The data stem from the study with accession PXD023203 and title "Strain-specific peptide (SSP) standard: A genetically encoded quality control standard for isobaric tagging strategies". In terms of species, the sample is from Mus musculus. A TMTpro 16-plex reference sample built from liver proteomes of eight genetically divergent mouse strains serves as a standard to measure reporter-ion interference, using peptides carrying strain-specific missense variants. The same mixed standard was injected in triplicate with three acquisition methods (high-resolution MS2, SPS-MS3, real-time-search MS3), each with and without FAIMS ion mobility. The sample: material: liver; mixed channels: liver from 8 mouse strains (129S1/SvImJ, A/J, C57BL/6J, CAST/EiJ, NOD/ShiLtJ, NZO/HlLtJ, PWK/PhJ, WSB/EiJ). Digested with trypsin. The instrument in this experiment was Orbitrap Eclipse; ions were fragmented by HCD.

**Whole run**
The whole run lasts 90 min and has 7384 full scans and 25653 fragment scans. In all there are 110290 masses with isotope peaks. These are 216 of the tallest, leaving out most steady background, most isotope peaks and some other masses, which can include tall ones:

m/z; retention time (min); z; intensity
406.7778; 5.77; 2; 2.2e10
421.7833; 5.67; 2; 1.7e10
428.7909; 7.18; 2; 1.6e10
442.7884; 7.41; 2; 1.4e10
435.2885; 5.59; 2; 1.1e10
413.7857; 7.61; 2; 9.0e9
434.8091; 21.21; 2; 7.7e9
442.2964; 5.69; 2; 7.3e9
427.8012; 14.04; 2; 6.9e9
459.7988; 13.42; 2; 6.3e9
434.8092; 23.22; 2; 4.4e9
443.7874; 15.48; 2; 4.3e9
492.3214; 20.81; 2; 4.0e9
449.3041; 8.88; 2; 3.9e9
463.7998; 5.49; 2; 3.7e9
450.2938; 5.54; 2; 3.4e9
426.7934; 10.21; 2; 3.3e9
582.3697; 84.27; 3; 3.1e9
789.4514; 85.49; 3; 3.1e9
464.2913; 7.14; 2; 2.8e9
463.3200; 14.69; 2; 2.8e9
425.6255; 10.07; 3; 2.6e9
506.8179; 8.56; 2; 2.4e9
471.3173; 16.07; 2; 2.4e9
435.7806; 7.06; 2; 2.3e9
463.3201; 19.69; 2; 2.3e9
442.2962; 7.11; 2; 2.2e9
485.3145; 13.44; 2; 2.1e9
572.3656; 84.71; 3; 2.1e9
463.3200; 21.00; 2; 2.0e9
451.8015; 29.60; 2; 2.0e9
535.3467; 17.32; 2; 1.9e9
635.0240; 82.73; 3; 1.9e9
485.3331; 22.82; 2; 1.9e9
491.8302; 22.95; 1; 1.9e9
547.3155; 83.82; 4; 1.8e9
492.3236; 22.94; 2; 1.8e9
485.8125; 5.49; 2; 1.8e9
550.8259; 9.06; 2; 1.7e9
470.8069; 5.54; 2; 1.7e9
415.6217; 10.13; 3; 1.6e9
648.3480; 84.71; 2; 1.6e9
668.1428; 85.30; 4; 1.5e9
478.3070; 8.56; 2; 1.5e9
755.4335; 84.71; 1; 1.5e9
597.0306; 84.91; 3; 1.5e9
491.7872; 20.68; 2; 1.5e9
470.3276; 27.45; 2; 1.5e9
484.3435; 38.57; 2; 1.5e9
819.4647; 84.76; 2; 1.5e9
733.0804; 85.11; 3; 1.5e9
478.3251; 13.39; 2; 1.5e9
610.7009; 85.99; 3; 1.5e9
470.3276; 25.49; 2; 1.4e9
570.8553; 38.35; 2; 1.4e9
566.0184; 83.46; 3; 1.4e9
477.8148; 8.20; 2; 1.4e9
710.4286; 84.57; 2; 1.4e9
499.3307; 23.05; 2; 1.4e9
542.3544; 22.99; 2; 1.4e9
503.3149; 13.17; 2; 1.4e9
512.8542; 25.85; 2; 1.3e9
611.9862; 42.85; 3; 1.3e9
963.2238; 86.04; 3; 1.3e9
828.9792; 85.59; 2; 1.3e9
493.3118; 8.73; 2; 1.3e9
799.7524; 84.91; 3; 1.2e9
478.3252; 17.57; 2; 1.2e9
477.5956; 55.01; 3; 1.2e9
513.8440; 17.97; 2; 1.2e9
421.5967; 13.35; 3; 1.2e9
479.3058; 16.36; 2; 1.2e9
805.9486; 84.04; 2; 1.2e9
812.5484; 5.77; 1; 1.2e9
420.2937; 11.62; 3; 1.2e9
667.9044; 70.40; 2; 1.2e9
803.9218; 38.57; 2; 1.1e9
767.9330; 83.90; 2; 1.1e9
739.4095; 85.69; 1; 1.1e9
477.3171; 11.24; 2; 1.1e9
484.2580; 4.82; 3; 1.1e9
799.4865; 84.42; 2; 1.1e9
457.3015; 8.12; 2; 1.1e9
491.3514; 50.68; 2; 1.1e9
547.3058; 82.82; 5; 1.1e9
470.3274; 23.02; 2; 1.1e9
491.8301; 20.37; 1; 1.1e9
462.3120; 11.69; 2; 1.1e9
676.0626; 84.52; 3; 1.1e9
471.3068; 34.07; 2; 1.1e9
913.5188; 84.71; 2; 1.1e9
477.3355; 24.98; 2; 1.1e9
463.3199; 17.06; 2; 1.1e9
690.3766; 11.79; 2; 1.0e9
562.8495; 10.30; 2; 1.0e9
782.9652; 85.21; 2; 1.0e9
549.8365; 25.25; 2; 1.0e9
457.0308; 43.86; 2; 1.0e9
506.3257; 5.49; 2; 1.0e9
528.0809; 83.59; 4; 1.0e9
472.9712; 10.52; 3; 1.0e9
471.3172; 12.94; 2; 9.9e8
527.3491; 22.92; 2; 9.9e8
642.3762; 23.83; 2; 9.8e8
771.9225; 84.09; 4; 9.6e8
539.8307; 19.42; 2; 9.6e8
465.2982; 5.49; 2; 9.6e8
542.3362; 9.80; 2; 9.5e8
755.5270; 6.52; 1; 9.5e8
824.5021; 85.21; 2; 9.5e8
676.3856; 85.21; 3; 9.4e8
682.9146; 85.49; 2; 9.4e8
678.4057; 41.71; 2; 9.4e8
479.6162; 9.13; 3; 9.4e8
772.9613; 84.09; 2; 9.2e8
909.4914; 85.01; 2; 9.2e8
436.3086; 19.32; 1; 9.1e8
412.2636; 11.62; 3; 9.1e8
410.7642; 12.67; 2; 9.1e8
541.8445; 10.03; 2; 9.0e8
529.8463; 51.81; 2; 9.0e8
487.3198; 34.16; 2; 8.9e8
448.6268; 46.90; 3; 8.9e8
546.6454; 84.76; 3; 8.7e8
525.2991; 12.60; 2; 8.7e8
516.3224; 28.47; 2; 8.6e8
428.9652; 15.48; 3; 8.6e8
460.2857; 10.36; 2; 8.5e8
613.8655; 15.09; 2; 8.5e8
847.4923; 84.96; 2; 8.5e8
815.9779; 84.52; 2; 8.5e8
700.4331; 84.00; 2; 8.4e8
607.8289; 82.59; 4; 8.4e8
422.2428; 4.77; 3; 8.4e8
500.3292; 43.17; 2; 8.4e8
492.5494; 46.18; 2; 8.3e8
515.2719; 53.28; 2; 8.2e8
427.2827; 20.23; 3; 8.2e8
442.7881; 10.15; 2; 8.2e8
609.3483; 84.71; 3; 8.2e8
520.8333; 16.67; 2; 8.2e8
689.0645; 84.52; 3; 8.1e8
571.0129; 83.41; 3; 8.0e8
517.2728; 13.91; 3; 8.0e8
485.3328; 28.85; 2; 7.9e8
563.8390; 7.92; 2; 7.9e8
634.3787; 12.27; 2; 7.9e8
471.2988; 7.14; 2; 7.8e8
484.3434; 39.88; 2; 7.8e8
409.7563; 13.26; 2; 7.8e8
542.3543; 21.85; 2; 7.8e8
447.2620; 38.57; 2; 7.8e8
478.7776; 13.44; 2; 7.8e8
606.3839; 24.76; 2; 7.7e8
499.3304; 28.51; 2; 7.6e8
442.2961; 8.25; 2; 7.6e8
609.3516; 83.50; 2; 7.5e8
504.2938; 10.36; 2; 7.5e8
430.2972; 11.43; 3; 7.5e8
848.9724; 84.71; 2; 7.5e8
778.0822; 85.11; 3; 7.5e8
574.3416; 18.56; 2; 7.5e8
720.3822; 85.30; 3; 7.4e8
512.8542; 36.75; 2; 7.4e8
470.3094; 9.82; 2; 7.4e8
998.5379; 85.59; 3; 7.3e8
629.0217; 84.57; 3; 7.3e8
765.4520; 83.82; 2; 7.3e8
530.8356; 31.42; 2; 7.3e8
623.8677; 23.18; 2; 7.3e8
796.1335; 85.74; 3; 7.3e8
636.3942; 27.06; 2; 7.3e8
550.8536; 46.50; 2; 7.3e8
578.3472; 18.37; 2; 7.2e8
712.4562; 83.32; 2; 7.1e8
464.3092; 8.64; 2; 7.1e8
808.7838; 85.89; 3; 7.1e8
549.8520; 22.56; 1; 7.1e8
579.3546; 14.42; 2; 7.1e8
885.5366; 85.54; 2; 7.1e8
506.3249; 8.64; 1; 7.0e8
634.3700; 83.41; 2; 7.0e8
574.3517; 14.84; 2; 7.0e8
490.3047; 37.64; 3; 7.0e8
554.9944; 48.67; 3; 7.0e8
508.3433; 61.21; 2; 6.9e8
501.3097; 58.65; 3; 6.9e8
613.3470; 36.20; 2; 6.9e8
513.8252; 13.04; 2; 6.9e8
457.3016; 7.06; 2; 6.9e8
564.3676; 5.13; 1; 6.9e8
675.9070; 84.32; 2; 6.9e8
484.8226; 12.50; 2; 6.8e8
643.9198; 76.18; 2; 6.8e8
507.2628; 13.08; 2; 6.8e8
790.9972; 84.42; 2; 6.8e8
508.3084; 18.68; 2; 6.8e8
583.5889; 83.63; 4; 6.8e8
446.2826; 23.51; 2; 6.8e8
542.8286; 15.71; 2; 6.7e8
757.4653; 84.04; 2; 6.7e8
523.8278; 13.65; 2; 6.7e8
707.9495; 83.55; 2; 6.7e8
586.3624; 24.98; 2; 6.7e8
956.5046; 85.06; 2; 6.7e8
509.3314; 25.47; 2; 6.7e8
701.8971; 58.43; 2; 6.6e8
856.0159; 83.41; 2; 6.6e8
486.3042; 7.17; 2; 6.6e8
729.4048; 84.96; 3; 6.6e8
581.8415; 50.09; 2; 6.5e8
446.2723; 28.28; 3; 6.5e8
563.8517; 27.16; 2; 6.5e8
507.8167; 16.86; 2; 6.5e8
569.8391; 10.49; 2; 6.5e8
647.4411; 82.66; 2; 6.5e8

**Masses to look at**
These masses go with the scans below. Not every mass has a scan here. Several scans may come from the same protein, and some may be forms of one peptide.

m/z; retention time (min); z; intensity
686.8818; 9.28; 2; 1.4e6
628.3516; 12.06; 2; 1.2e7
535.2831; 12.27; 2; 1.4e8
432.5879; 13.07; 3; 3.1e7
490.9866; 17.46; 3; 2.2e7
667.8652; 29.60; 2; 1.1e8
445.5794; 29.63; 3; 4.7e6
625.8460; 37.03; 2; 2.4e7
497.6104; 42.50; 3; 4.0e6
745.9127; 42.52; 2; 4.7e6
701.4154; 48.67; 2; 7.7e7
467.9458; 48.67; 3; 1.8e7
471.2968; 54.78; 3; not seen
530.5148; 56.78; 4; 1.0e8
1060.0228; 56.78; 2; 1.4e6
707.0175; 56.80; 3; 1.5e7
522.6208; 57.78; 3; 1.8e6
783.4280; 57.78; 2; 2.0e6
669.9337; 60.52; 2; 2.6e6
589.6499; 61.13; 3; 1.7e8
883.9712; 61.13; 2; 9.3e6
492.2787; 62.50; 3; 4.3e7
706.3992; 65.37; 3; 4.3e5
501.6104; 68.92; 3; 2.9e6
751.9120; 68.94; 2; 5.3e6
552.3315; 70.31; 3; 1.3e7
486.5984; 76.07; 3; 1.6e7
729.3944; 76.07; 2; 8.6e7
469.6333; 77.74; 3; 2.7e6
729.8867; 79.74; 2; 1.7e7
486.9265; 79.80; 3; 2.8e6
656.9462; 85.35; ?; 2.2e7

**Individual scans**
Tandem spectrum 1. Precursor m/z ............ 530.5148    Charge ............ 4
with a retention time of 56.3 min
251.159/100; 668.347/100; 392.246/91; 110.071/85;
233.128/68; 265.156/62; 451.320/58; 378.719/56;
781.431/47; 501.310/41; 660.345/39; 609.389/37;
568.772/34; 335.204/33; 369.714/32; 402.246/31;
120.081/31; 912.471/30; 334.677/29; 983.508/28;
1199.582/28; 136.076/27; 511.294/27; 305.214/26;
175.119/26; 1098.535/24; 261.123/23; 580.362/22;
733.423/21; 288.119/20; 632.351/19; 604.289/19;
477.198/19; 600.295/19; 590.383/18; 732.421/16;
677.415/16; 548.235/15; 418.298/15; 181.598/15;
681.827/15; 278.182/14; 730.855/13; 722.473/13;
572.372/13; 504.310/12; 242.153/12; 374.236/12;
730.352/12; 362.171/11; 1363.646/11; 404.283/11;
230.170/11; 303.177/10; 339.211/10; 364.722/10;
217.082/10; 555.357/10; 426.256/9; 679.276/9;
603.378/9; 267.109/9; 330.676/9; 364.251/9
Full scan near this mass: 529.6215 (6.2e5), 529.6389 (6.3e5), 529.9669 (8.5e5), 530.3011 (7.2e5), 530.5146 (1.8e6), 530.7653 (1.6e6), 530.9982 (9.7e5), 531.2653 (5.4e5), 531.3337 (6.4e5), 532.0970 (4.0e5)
Rank 1: [TMTpro]-SHMPYTDAMIHEVQR
Certainty: 99%
Protein: Cytochrome P450 2C29 (Cyp2c29, Q64458) (or a close relative)
Ion assignments: 668.35 = y5+, 392.25 = b1+, 110.07 = Imm-H, 233.13 = internal-PY-CO, 265.16 = b2++, 781.43 = y6+, 501.31 = a2+, 660.35 = b3+, 568.77 = b7++, 402.25 = y3+, 912.47 = y7+, 334.68 = y5++, 983.51 = y8+, 1199.58 = y10+, 136.08 = Imm-Y, 511.29 = b2-H2O+, 305.21 = cleaved tag, 175.12 = y1+, 1098.54 = y9+, 261.12 = internal-PY, 288.12 = internal-TDA, 632.35 = a3+, 604.29 = b8++, 477.20 = internal-PYTD, 600.30 = y10++, 548.24 = internal-PYTDA, 681.83 = y11++, 730.86 = y12++ isotope, 730.35 = y12++, 362.17 = internal-PYT, 303.18 = y2+, 217.08 = internal-TD, 679.28 = internal-PYTDAM, 267.11 = internal-HE, 330.68 = b3++, 364.25 = a1+

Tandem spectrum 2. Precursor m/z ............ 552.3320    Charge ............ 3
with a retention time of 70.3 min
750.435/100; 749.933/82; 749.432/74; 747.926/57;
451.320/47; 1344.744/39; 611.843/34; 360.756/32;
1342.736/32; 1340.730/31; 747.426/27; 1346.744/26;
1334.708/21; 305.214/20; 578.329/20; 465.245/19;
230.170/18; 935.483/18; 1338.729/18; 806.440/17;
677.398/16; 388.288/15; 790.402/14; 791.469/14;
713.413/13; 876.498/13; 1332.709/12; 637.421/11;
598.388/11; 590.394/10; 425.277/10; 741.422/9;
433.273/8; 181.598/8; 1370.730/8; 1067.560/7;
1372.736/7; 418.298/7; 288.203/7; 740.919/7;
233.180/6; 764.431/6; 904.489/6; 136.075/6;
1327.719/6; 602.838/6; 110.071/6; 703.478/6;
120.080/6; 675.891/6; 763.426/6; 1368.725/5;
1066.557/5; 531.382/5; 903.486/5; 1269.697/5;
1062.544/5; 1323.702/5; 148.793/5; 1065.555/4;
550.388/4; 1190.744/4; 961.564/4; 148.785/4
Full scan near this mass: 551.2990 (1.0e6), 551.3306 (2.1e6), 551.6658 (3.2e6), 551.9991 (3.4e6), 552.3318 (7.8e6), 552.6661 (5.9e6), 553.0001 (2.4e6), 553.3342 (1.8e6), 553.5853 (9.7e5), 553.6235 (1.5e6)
Rank 1: [TMTpro]-C[Carbamidomethyl]LVEELRK[TMTpro]
Certainty: 99%
Protein: Cytochrome P450 2C29 (Cyp2c29, Q64458) (or a close relative)
Ion assignments: 451.32 = y1+, 360.76 = y3++, 305.21 = cleaved tag, 578.33 = b2+, 465.25 = b1+, 935.48 = b5+, 806.44 = b4+, 677.40 = b3+, 590.39 = y2-NH3+, 425.28 = y4++, 602.84 = b7++, 703.48 = y3-NH3+, 1190.74 = y7+, 961.56 = y5-NH3+

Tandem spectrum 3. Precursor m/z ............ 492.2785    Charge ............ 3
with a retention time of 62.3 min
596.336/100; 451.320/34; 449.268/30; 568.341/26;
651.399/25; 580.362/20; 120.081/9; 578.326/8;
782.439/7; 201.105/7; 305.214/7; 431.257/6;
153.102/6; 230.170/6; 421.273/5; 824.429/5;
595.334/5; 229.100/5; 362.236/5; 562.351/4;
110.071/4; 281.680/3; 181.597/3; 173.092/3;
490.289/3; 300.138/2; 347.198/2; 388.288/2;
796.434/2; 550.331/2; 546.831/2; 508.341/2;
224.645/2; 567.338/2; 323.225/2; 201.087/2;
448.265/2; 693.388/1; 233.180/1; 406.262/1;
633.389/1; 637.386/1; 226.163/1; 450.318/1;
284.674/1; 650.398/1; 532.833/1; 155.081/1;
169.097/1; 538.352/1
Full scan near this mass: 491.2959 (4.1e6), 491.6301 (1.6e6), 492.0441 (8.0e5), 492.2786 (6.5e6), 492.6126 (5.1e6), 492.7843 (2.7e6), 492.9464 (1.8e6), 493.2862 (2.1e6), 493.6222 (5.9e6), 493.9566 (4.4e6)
Rank 1: [TMTpro]-GSFPMAEK[TMTpro]
Certainty: 99%
Protein: Cytochrome P450 2C29 (Cyp2c29, Q64458)
Ion assignments: 596.34 = b3+, 451.32 = y1+, 449.27 = b2+, 568.34 = a3+, 651.40 = y3+, 580.36 = y2+, 120.08 = Imm-F, 578.33 = b3-H2O+, 782.44 = y4+, 201.11 = internal-PM-CO, 305.21 = cleaved tag, 431.26 = b2-H2O+, 421.27 = a2+, 824.43 = b5+, 229.10 = internal-PM, 362.24 = b1+, 562.35 = y2-H2O+, 281.68 = y2-H2O++, 173.09 = internal-AE-CO, 300.14 = internal-PMA, 796.43 = a5+, 201.09 = internal-AE, 693.39 = b4+, 633.39 = y3-H2O+, 226.16 = y1++

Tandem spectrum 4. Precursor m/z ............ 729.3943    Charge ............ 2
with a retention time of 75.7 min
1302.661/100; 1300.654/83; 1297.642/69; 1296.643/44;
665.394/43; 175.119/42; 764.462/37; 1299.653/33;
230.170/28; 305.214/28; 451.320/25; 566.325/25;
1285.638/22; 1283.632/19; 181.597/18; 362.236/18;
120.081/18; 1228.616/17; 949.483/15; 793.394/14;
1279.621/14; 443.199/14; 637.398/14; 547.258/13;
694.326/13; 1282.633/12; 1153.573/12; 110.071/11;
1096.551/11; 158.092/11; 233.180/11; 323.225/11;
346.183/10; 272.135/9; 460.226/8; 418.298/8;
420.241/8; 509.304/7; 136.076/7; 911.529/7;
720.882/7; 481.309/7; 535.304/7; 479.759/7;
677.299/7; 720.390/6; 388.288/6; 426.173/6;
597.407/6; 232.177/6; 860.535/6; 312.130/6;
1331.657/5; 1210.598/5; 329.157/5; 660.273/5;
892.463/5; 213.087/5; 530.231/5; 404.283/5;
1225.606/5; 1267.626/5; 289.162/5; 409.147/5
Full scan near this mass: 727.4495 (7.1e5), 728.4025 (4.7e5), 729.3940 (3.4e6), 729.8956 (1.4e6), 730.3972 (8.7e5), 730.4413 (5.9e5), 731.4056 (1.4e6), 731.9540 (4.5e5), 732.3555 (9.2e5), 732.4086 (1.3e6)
Rank 1: [TMTpro]-GFGVVFSNGNR
Certainty: 99%
Protein: Cytochrome P450 2C29 (Cyp2c29, Q64458)
Ion assignments: 665.39 = b4+, 175.12 = y1+, 764.46 = b5+, 305.21 = cleaved tag, 566.33 = b3+, 362.24 = b1+, 120.08 = Imm-F, 949.48 = y9+, 793.39 = y7+, 443.20 = y4-NH3+, 637.40 = a4+, 547.26 = y5+, 694.33 = y6+, 1096.55 = y10+, 158.09 = y1-NH3+, 346.18 = y3+, 272.14 = y2-NH3+, 460.23 = y4+, 509.30 = b2+, 911.53 = b6+, 720.88 = precursor-NH3++, 481.31 = a2+, 677.30 = y6-NH3+, 720.39 = precursor-H2O++, 329.16 = y3-NH3+, 892.46 = y8+, 530.23 = y5-NH3+, 289.16 = y2+

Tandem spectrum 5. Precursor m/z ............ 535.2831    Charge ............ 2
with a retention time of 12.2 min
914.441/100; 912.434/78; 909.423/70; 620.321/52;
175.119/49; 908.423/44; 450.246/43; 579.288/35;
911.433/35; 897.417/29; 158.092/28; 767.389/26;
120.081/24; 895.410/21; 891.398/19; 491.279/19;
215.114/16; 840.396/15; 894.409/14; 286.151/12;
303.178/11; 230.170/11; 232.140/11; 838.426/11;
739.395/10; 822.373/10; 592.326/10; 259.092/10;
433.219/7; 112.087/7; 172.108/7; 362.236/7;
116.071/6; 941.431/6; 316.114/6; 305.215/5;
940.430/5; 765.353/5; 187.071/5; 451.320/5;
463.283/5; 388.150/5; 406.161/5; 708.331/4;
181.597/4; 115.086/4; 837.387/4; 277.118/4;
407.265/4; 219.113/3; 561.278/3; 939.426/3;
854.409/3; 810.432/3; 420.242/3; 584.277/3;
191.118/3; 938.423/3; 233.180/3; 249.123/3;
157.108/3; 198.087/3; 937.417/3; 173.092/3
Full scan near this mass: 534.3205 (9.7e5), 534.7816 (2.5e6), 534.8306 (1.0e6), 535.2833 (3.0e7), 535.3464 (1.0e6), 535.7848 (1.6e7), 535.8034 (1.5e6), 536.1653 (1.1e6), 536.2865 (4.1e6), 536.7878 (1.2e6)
Rank 1: [TMTpro]-GEEFAGR
Certainty: 99%
Protein: Cytochrome P450 2C29 (Cyp2c29, Q64458) (or a close relative)
Ion assignments: 620.32 = b3+, 175.12 = y1+, 450.25 = y4+, 579.29 = y5+, 158.09 = y1-NH3+, 767.39 = b4+, 120.08 = Imm-F, 491.28 = b2+, 215.11 = y2-NH3+, 286.15 = y3-NH3+, 303.18 = y3+, 232.14 = y2+, 838.43 = b5+, 739.40 = a4+, 592.33 = a3+, 433.22 = y4-NH3+, 112.09 = Imm-R-NH3, 362.24 = b1+, 305.22 = cleaved tag, 463.28 = a2+, 388.15 = internal-EEF-H2O, 406.16 = internal-EEF, 708.33 = y6+, 561.28 = y5-H2O+, 810.43 = a5+, 157.11 = y1-H2O+

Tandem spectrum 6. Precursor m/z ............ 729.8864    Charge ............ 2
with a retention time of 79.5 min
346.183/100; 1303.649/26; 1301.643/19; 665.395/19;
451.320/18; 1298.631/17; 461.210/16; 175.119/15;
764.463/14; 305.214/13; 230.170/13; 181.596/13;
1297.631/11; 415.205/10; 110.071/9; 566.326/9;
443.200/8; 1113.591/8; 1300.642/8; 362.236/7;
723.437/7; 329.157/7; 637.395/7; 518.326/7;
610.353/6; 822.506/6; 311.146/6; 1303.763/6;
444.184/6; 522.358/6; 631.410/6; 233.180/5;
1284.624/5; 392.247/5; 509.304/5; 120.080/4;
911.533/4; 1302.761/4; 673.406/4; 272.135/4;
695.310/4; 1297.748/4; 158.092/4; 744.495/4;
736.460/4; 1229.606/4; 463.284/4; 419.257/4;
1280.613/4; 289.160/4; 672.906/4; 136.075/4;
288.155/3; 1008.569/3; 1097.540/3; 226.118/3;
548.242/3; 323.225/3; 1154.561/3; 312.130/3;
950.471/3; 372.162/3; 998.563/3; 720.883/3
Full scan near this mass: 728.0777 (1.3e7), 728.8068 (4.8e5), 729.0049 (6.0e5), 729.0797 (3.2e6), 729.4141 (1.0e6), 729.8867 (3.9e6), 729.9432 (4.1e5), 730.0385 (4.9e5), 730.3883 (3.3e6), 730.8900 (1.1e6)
Compared with scan 4, this peptide measures about 0.98 Da heavier. Shared peaks include scan 4's b2+, b3+, b4+, b5+, b6+, y1+, y2+ and y3+. Shifted by that mass: scan 4's y4+ to 461.21, y5+ to 548.24, y6+ to 695.31, y9+ to 950.47, y10+ to 1097.54.
Rank 1: [TMTpro]-GFGVVFSN[Deamidated]GNR
Certainty: 99%
Protein: Cytochrome P450 2C29 (Cyp2c29, Q64458)
Ion assignments: 346.18 = y3+, 665.40 = b4+, 461.21 = y4+, 175.12 = y1+, 764.46 = b5+, 305.21 = cleaved tag, 566.33 = b3+, 443.20 = y4-H2O+, 1113.59 = b8+, 362.24 = b1+, 329.16 = y3-NH3+, 637.40 = a4+, 444.18 = y4-NH3+, 509.30 = b2+, 120.08 = Imm-F, 911.53 = b6+, 272.14 = y2-NH3+, 695.31 = y6+, 158.09 = y1-NH3+, 289.16 = y2+, 1097.54 = y10+, 548.24 = y5+, 950.47 = y9+, 998.56 = b7+, 720.88 = precursor-H2O++

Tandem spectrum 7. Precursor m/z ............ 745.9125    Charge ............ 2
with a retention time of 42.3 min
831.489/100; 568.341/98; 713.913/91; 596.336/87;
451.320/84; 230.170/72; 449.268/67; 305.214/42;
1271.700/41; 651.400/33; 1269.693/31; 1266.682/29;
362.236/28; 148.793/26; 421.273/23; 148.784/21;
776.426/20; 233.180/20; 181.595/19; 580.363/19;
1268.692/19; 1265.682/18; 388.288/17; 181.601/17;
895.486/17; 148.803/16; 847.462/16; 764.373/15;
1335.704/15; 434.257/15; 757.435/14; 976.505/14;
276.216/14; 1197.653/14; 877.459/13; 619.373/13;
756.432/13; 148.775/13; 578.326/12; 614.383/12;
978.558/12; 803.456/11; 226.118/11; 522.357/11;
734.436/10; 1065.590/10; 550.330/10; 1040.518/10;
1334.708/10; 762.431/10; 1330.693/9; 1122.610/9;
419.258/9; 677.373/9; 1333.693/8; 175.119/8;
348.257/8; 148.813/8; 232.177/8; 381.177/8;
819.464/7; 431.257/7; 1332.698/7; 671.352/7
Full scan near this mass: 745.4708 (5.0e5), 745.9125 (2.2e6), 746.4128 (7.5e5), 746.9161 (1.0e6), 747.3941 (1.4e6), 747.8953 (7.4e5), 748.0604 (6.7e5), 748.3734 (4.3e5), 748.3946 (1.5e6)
Compared with scan 3, the neutral mass is about 16.00 Da heavier. The peaks in common include that scan's b1+, b2+, b3+, y1+, y2+ and y3+.
Rank 1: [TMTpro]-GSFPM[Oxidation]AEK[TMTpro]
Certainty: 99%
Protein: Cytochrome P450 2C29 (Cyp2c29, Q64458)
Ion assignments: 831.49 = y5-CH4SO+, 568.34 = a3+, 713.91 = precursor-CH4SO++, 596.34 = b3+, 451.32 = y1+, 449.27 = b2+, 305.21 = cleaved tag, 651.40 = y3+, 362.24 = b1+, 421.27 = a2+, 776.43 = b5-CH4SO+, 580.36 = y2+, 895.49 = y5+, 847.46 = b6-CH4SO+, 976.51 = b7-CH4SO+, 578.33 = b3-H2O+, 978.56 = y6-CH4SO+, 734.44 = y4-CH4SO+, 1065.59 = y7-CH4SO+, 431.26 = b2-H2O+

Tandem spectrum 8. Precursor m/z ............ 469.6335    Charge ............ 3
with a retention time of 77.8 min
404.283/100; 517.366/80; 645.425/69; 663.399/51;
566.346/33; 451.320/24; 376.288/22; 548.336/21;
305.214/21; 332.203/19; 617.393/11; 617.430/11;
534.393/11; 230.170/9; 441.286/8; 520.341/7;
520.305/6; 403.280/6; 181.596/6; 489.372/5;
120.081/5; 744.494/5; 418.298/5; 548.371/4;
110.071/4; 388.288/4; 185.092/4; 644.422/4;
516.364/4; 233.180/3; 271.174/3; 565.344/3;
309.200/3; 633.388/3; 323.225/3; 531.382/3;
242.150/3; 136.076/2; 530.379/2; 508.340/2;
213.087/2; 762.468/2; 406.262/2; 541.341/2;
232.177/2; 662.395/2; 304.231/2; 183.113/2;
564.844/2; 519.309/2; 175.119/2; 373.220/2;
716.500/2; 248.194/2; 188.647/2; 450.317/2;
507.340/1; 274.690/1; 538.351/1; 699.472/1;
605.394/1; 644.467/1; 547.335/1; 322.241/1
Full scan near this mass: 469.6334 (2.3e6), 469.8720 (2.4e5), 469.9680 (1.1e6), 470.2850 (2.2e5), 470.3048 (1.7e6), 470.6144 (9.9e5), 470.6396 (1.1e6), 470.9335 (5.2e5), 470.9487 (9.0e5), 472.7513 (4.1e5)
Rank 1: [TMTpro]-ILNVDPK[TMTpro]
Certainty: 65%
Not ruled out: [TMTpro]-IVLNPDK[TMTpro], 30%
Protein: Cilia- and flagella-associated protein 299 (Cfap299, Q810M1), if the peptide is right
Ion assignments, taking the likeliest candidate: 645.43 = b3+, 663.40 = y3+, 451.32 = y1+, 305.21 = cleaved tag, 332.20 = y3++, 617.43 = a3+, 744.49 = b4+, 418.30 = b1+, 548.37 = y2+, 531.38 = b2+, 762.47 = y4+, 373.22 = y4-NH3++, 716.50 = a4+, 274.69 = y2++

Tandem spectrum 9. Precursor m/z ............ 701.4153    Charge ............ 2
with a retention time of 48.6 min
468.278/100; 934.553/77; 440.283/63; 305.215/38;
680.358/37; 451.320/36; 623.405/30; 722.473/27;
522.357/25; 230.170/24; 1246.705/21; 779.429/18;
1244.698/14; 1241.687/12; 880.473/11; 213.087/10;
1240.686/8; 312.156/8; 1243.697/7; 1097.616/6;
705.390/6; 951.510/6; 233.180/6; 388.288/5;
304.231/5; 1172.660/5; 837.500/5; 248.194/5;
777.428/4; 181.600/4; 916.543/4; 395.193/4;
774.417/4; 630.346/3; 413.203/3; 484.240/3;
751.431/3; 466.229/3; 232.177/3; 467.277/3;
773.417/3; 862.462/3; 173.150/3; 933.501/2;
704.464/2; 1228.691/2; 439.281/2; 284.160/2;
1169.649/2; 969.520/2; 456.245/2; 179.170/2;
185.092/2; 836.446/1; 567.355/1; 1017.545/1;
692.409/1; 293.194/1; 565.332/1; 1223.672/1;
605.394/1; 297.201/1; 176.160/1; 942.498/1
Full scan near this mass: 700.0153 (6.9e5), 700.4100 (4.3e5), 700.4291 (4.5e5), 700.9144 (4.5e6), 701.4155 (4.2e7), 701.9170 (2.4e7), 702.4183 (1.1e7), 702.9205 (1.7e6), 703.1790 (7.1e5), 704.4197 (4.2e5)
Rank 1: [TMTpro]-YPDVTAK[TMTpro]
Certainty: 99%
Protein: Cytochrome P450 2C29 (Cyp2c29, Q64458) (or a close relative)
Ion assignments: 468.28 = b1+, 934.55 = y6+, 440.28 = a1+, 305.22 = cleaved tag, 680.36 = b3+, 451.32 = y1+, 623.41 = y3+, 722.47 = y4+, 522.36 = y2+, 779.43 = b4+, 880.47 = b5+, 213.09 = internal-PD, 312.16 = internal-PDV, 951.51 = b6+, 837.50 = y5+, 916.54 = y6-H2O+, 413.20 = internal-PDVT, 484.24 = internal-PDVTA, 751.43 = a4+, 862.46 = b5-H2O+, 933.50 = b6-H2O+, 704.46 = y4-H2O+, 185.09 = internal-PD-CO, 692.41 = precursor-H2O++, 565.33 = b2+, 605.39 = y3-H2O+

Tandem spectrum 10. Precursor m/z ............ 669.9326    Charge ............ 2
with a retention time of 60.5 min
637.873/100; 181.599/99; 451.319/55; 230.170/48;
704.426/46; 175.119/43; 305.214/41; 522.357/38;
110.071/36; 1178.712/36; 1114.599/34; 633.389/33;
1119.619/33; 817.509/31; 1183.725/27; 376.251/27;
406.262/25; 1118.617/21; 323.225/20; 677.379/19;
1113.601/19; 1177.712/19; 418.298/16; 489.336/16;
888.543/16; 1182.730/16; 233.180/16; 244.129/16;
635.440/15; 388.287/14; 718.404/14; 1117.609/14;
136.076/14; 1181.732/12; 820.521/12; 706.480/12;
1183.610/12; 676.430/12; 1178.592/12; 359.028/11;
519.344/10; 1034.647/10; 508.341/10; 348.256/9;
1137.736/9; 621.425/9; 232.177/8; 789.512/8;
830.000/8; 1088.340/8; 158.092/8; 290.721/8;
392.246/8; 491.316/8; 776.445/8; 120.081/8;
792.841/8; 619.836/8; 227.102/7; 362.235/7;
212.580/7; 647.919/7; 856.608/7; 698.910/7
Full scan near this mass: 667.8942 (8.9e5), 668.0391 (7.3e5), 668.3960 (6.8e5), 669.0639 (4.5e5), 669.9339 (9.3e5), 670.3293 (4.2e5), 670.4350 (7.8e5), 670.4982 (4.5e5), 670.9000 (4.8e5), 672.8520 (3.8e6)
Rank 1: [TMTpro]-TLNAIAK[TMTpro]
Certainty: 99%
Protein: Copper homeostasis protein cutC homolog (Cutc, Q9D8X1)
Ion assignments: 451.32 = y1+, 704.43 = b4+, 305.21 = cleaved tag, 522.36 = y2+, 633.39 = b3+, 817.51 = b5+, 406.26 = b1+, 888.54 = b6+, 635.44 = y3+, 820.52 = y5+, 706.48 = y4+, 676.43 = a4+, 519.34 = b2+, 789.51 = a5+

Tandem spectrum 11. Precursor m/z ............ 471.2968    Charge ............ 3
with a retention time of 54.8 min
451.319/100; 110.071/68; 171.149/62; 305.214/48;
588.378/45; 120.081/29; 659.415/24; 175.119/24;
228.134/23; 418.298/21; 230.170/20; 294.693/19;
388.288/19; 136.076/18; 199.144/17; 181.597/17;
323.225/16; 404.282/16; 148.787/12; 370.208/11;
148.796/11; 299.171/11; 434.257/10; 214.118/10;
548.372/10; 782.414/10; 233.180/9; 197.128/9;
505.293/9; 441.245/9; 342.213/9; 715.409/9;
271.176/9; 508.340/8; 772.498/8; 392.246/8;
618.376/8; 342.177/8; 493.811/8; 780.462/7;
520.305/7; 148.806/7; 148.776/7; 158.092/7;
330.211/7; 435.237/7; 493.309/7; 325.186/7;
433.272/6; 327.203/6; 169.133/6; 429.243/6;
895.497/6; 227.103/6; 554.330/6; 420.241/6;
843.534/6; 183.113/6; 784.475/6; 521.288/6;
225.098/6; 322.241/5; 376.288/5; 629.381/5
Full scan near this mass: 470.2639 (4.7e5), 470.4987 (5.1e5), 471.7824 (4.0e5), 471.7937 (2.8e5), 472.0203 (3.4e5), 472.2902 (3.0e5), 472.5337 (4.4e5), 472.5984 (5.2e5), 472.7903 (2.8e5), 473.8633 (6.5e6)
Rank 1: unknown

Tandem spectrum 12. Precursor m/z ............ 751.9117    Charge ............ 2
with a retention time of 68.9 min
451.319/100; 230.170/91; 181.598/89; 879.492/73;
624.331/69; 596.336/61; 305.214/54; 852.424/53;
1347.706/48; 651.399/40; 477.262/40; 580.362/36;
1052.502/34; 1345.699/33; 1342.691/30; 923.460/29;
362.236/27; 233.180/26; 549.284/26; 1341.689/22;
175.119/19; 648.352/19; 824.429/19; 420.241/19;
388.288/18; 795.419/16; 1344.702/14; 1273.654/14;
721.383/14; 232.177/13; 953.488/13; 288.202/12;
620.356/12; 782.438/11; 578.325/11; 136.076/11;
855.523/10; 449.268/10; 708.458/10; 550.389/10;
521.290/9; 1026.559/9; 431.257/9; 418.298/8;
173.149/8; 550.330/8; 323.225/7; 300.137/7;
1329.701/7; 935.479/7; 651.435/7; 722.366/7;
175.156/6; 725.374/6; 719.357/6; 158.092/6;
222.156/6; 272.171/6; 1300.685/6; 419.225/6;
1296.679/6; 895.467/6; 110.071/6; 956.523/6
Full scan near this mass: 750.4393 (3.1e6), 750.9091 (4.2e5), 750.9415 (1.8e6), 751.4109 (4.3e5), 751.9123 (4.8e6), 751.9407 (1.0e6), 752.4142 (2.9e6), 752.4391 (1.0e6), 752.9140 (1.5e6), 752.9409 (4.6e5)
Relative to scan 3, the neutral mass is about 28.00 Da heavier. Shared peaks include scan 3's b1+, y1+, y2+, y3+ and y4+. Moved by the same mass: scan 3's b2+ to 477.26, b3+ to 624.33, b4+ to 721.38, b5+ to 852.42.
Rank 1: [TMTpro]-GS[Formyl]FPMAEK[TMTpro]
Certainty: 90%
Protein: Cytochrome P450 2C29 (Cyp2c29, Q64458)
Ion assignments: 451.32 = y1+, 879.49 = y5+, 624.33 = b3+, 596.34 = a3+, 305.21 = cleaved tag, 852.42 = b5+, 651.40 = y3+, 477.26 = b2+, 580.36 = y2+, 1052.50 = b7+, 923.46 = b6+, 362.24 = b1+, 824.43 = a5+, 721.38 = b4+, 782.44 = y4+, 449.27 = a2+, 1026.56 = y6+, 300.14 = internal-PMA, 895.47 = a6+

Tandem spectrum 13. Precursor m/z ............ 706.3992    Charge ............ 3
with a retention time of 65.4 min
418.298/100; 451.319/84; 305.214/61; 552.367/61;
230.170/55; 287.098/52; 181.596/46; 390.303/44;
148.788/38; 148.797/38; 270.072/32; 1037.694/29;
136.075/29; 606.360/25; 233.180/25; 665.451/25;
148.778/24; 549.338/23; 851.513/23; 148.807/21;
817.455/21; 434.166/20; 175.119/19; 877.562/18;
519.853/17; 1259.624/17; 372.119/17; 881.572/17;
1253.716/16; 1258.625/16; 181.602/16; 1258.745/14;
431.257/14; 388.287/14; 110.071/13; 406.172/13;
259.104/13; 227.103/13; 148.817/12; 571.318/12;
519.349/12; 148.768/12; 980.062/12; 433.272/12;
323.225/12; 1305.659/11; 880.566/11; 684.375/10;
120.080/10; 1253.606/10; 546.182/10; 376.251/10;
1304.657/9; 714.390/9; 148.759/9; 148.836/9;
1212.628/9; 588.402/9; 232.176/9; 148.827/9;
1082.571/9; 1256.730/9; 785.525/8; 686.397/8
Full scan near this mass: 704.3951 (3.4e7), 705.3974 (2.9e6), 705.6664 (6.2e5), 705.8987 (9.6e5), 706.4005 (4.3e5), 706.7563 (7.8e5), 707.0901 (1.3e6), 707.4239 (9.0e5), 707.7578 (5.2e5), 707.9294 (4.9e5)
Rank 1: unknown

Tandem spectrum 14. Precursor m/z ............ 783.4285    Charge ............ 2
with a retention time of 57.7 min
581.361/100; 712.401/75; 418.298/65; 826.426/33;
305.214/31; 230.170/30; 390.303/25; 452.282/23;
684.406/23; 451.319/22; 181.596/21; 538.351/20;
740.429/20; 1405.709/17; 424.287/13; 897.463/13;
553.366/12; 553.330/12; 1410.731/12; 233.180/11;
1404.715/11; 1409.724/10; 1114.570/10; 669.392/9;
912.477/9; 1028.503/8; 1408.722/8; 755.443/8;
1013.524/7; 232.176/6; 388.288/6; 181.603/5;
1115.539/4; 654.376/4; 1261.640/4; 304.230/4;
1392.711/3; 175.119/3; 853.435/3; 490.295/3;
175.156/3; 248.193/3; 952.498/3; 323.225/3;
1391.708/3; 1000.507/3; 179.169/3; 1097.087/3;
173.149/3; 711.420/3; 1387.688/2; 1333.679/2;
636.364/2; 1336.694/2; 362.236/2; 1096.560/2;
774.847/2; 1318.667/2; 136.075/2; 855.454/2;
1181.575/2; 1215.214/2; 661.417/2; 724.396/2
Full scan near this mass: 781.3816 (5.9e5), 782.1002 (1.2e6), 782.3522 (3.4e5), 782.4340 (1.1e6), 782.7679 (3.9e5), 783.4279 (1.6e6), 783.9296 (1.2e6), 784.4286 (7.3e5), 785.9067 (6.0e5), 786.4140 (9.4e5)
Rank 1: [TMTpro]-FTTGDAMSK[TMTpro]
Certainty: 99%
Protein: Coactosin-like protein (Cotl1, Q9CQI6)
Ion assignments: 826.43 = b5+, 305.21 = cleaved tag, 452.28 = b1+, 451.32 = y1+, 538.35 = y2+, 740.43 = y4+, 424.29 = a1+, 897.46 = b6+, 553.33 = b2+, 1114.57 = y8+, 669.39 = y3+, 912.48 = y6+, 1028.50 = b7+, 1013.52 = y7+, 1115.54 = b8+, 654.38 = b3+, 1000.51 = a7+, 636.36 = b3-H2O+, 1096.56 = y8-H2O+, 855.45 = y5+

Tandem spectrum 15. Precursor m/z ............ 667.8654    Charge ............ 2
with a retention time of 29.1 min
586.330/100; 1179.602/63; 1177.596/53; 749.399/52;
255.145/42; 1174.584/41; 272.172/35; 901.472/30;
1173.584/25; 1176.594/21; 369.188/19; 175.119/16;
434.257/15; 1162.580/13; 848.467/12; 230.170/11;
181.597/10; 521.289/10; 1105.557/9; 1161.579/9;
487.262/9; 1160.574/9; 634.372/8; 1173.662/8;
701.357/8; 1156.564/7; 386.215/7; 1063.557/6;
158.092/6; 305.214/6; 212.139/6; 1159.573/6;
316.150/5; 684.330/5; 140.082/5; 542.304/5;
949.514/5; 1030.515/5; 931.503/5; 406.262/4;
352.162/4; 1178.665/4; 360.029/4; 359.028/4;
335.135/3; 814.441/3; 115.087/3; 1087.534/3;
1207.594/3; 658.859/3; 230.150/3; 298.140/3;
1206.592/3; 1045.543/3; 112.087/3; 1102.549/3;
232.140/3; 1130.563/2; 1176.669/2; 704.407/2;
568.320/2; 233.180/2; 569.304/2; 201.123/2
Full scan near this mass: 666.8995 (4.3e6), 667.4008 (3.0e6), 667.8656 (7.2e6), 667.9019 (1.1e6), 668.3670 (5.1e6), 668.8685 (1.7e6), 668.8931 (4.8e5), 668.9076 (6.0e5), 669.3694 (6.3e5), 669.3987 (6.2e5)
Rank 1: [TMTpro]-ESLDVTNPR
Certainty: 99%
Protein: Cytochrome P450 2C29 (Cyp2c29, Q64458) (or a close relative)
Ion assignments: 586.33 = y5+, 749.40 = b4+, 255.15 = y2-NH3+, 272.17 = y2+, 901.47 = y8+, 369.19 = y3-NH3+, 175.12 = y1+, 434.26 = b1+, 848.47 = b5+, 521.29 = b2+, 487.26 = y4+, 634.37 = b3+, 701.36 = y6+, 386.22 = y3+, 1063.56 = b7+, 158.09 = y1-NH3+, 305.21 = cleaved tag, 316.15 = internal-SLD, 684.33 = y6-NH3+, 949.51 = b6+, 931.50 = b6-H2O+, 406.26 = a1+, 814.44 = y7+, 658.86 = precursor-H2O++, 298.14 = internal-SLD-H2O, 1045.54 = b7-H2O+, 112.09 = Imm-R-NH3, 568.32 = y5-H2O+, 569.30 = y5-NH3+, 201.12 = internal-SL

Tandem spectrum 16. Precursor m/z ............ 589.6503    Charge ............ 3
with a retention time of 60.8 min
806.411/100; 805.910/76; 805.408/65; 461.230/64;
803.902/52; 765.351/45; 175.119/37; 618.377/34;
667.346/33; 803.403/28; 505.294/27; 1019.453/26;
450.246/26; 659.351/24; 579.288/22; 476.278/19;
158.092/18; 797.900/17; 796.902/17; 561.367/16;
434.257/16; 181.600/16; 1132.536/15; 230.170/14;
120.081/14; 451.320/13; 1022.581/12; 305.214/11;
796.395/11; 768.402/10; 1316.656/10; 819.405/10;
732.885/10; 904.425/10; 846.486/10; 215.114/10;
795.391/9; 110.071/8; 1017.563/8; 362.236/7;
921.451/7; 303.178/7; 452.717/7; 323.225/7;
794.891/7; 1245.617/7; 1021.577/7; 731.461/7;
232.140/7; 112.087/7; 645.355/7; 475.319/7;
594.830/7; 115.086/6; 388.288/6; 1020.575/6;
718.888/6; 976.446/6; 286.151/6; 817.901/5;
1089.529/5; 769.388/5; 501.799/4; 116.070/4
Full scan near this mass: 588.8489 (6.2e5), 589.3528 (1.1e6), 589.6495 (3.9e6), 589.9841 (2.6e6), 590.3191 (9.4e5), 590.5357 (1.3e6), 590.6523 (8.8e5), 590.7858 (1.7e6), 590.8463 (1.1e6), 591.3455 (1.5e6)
Against scan 5, this peptide measures about 697.38 Da heavier. Shared peaks include that scan's y1+, y2+, y3+, y4+ and y5+.
Rank 1: [TMTpro]-EALIDRGEEFAGR
Certainty: 99%
Protein: Cytochrome P450 2C29 (Cyp2c29, Q64458)
Ion assignments: 461.23 = y8++, 765.35 = y7+, 175.12 = y1+, 618.38 = b3+, 667.35 = y12++, 505.29 = b2+, 1019.45 = y9-NH3+, 450.25 = y4+, 659.35 = b9++, 579.29 = y5+, 158.09 = y1-NH3+, 434.26 = b1+, 1132.54 = y10-NH3+, 120.08 = Imm-F, 305.21 = cleaved tag, 768.40 = b11++, 1316.66 = y12-NH3+, 732.89 = b10++, 904.43 = y8-NH3+, 846.49 = b5+, 215.11 = y2-NH3+, 921.45 = y8+, 303.18 = y3+, 452.72 = y8-NH3++, 1245.62 = y11-NH3+, 731.46 = b4+, 232.14 = y2+, 112.09 = Imm-R-NH3, 594.83 = b8++, 286.15 = y3-NH3+, 501.80 = b6++

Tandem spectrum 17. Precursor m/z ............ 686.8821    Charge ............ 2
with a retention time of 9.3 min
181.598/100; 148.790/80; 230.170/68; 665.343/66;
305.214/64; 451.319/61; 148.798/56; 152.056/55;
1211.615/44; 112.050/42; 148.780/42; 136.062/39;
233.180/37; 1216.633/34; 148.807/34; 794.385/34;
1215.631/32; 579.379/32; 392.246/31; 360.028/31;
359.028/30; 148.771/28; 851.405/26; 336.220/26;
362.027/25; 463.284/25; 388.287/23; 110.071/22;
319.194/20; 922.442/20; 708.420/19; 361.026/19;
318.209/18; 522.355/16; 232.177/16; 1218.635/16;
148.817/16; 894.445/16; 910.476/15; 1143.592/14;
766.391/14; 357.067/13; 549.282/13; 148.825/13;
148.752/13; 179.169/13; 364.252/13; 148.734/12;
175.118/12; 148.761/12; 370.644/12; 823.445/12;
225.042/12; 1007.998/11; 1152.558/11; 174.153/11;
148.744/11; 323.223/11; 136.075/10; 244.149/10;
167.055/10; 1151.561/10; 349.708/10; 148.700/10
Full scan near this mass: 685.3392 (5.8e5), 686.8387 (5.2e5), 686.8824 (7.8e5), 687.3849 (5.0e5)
Rank 1: [TMTpro]-SASDEGAK[TMTpro]
Certainty: 99%
Protein: Sialidase-1 (Neu1, O35657)
Ion assignments: 665.34 = b4+, 305.21 = cleaved tag, 451.32 = y1+, 794.39 = b5+, 579.38 = y3+, 392.25 = b1+, 851.41 = b6+, 463.28 = b2+, 922.44 = b7+, 708.42 = y4+, 522.36 = y2+, 894.45 = a7+, 910.48 = y6+, 766.39 = a5+, 364.25 = a1+, 823.45 = y5+

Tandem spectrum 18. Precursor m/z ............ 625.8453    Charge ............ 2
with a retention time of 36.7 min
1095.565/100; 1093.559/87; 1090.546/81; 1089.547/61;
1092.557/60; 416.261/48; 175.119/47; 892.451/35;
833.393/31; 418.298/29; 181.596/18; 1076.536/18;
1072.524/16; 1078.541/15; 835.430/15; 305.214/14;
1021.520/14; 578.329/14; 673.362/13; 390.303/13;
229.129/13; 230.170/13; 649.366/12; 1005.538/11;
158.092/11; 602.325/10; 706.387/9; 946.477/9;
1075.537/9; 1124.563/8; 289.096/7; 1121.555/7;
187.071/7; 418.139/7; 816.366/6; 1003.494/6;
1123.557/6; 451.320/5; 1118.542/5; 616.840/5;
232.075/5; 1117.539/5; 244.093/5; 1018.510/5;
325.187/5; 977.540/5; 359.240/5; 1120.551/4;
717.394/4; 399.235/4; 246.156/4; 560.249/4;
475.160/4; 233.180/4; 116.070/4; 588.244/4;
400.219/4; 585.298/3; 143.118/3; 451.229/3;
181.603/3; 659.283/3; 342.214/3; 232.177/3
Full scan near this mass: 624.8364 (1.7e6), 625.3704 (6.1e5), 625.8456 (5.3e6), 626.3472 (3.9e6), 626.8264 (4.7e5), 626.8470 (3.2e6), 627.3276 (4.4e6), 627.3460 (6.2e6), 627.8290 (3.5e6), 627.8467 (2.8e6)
Rank 1: [TMTpro]-IC[Carbamidomethyl]AGEGLAR
Certainty: 99%
Protein: Cytochrome P450 2C29 (Cyp2c29, Q64458) (or a close relative)
Ion assignments: 416.26 = y4+, 175.12 = y1+, 892.45 = b6+, 833.39 = y8+, 418.30 = b1+, 835.43 = b5+, 305.21 = cleaved tag, 578.33 = b2+, 673.36 = y7+, 390.30 = a1+, 229.13 = y2-NH3+, 649.37 = b3+, 1005.54 = b7+, 158.09 = y1-NH3+, 602.33 = y6+, 706.39 = b4+, 289.10 = internal-C[Carbamidomethyl]AG, 418.14 = internal-C[Carbamidomethyl]AGE, 816.37 = y8-NH3+, 616.84 = precursor-H2O++, 244.09 = internal-GEG, 977.54 = a7+, 359.24 = y3+, 399.24 = y4-NH3+, 246.16 = y2+, 585.30 = y6-NH3+, 342.21 = y3-NH3+

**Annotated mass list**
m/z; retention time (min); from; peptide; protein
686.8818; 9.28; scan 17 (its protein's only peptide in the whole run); [TMTpro]-SASDEGAK[TMTpro]; Neu1 (rests on one peptide)
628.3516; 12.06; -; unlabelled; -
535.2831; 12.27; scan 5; [TMTpro]-GEEFAGR; Cyp2c29 (or a close relative)
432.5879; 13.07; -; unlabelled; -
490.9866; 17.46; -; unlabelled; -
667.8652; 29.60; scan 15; [TMTpro]-ESLDVTNPR; Cyp2c29 (or a close relative)
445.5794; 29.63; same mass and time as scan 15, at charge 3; [TMTpro]-ESLDVTNPR; Cyp2c29 (or a close relative)
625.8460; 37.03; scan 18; [TMTpro]-IC[Carbamidomethyl]AGEGLAR; Cyp2c29 (or a close relative)
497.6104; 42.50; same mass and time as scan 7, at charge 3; [TMTpro]-GSFPM[Oxidation]AEK[TMTpro]; Cyp2c29
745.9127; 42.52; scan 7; [TMTpro]-GSFPM[Oxidation]AEK[TMTpro]; Cyp2c29
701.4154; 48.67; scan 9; [TMTpro]-YPDVTAK[TMTpro]; Cyp2c29 (or a close relative)
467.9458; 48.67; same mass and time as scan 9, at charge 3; [TMTpro]-YPDVTAK[TMTpro]; Cyp2c29 (or a close relative)
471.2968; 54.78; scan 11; unlabelled; -
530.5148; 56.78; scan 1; [TMTpro]-SHMPYTDAMIHEVQR; Cyp2c29 (or a close relative)
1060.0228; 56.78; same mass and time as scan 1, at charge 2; [TMTpro]-SHMPYTDAMIHEVQR; Cyp2c29 (or a close relative)
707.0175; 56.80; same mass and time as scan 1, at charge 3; [TMTpro]-SHMPYTDAMIHEVQR; Cyp2c29 (or a close relative)
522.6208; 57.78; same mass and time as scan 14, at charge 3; [TMTpro]-FTTGDAMSK[TMTpro]; Cotl1
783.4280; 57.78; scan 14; [TMTpro]-FTTGDAMSK[TMTpro]; Cotl1
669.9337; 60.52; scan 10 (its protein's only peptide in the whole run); [TMTpro]-TLNAIAK[TMTpro]; Cutc (rests on one peptide)
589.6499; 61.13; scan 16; [TMTpro]-EALIDRGEEFAGR; Cyp2c29
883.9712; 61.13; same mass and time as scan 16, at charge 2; [TMTpro]-EALIDRGEEFAGR; Cyp2c29
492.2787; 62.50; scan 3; [TMTpro]-GSFPMAEK[TMTpro]; Cyp2c29
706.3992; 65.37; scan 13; unlabelled; -
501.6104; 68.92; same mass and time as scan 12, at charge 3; [TMTpro]-GS[Formyl]FPMAEK[TMTpro]; Cyp2c29
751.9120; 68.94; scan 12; [TMTpro]-GS[Formyl]FPMAEK[TMTpro]; Cyp2c29
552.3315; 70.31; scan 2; [TMTpro]-C[Carbamidomethyl]LVEELRK[TMTpro]; Cyp2c29 (or a close relative)
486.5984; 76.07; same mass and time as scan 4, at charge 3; [TMTpro]-GFGVVFSNGNR; Cyp2c29
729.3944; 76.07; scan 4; [TMTpro]-GFGVVFSNGNR; Cyp2c29
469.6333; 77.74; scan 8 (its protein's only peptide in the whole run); [TMTpro]-ILNVDPK[TMTpro] (uncertain); Cfap299, if the peptide is right (rests on one peptide)
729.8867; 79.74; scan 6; [TMTpro]-GFGVVFSN[Deamidated]GNR; Cyp2c29
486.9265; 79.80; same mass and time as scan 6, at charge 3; [TMTpro]-GFGVVFSN[Deamidated]GNR; Cyp2c29
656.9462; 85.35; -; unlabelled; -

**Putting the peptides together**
- Scans 1, 2, 3, 4, 5, 6, 7, 9, 12, 15, 16 and 18: 9 peptides of Cytochrome P450 2C29 (Cyp2c29, Q64458). These scans cover residues 85-105, 109-119, 151-158, 253-261, 316-322, 343-357 and 434-442 of its 490 residues. 6 of the peptides could also come from a close relative.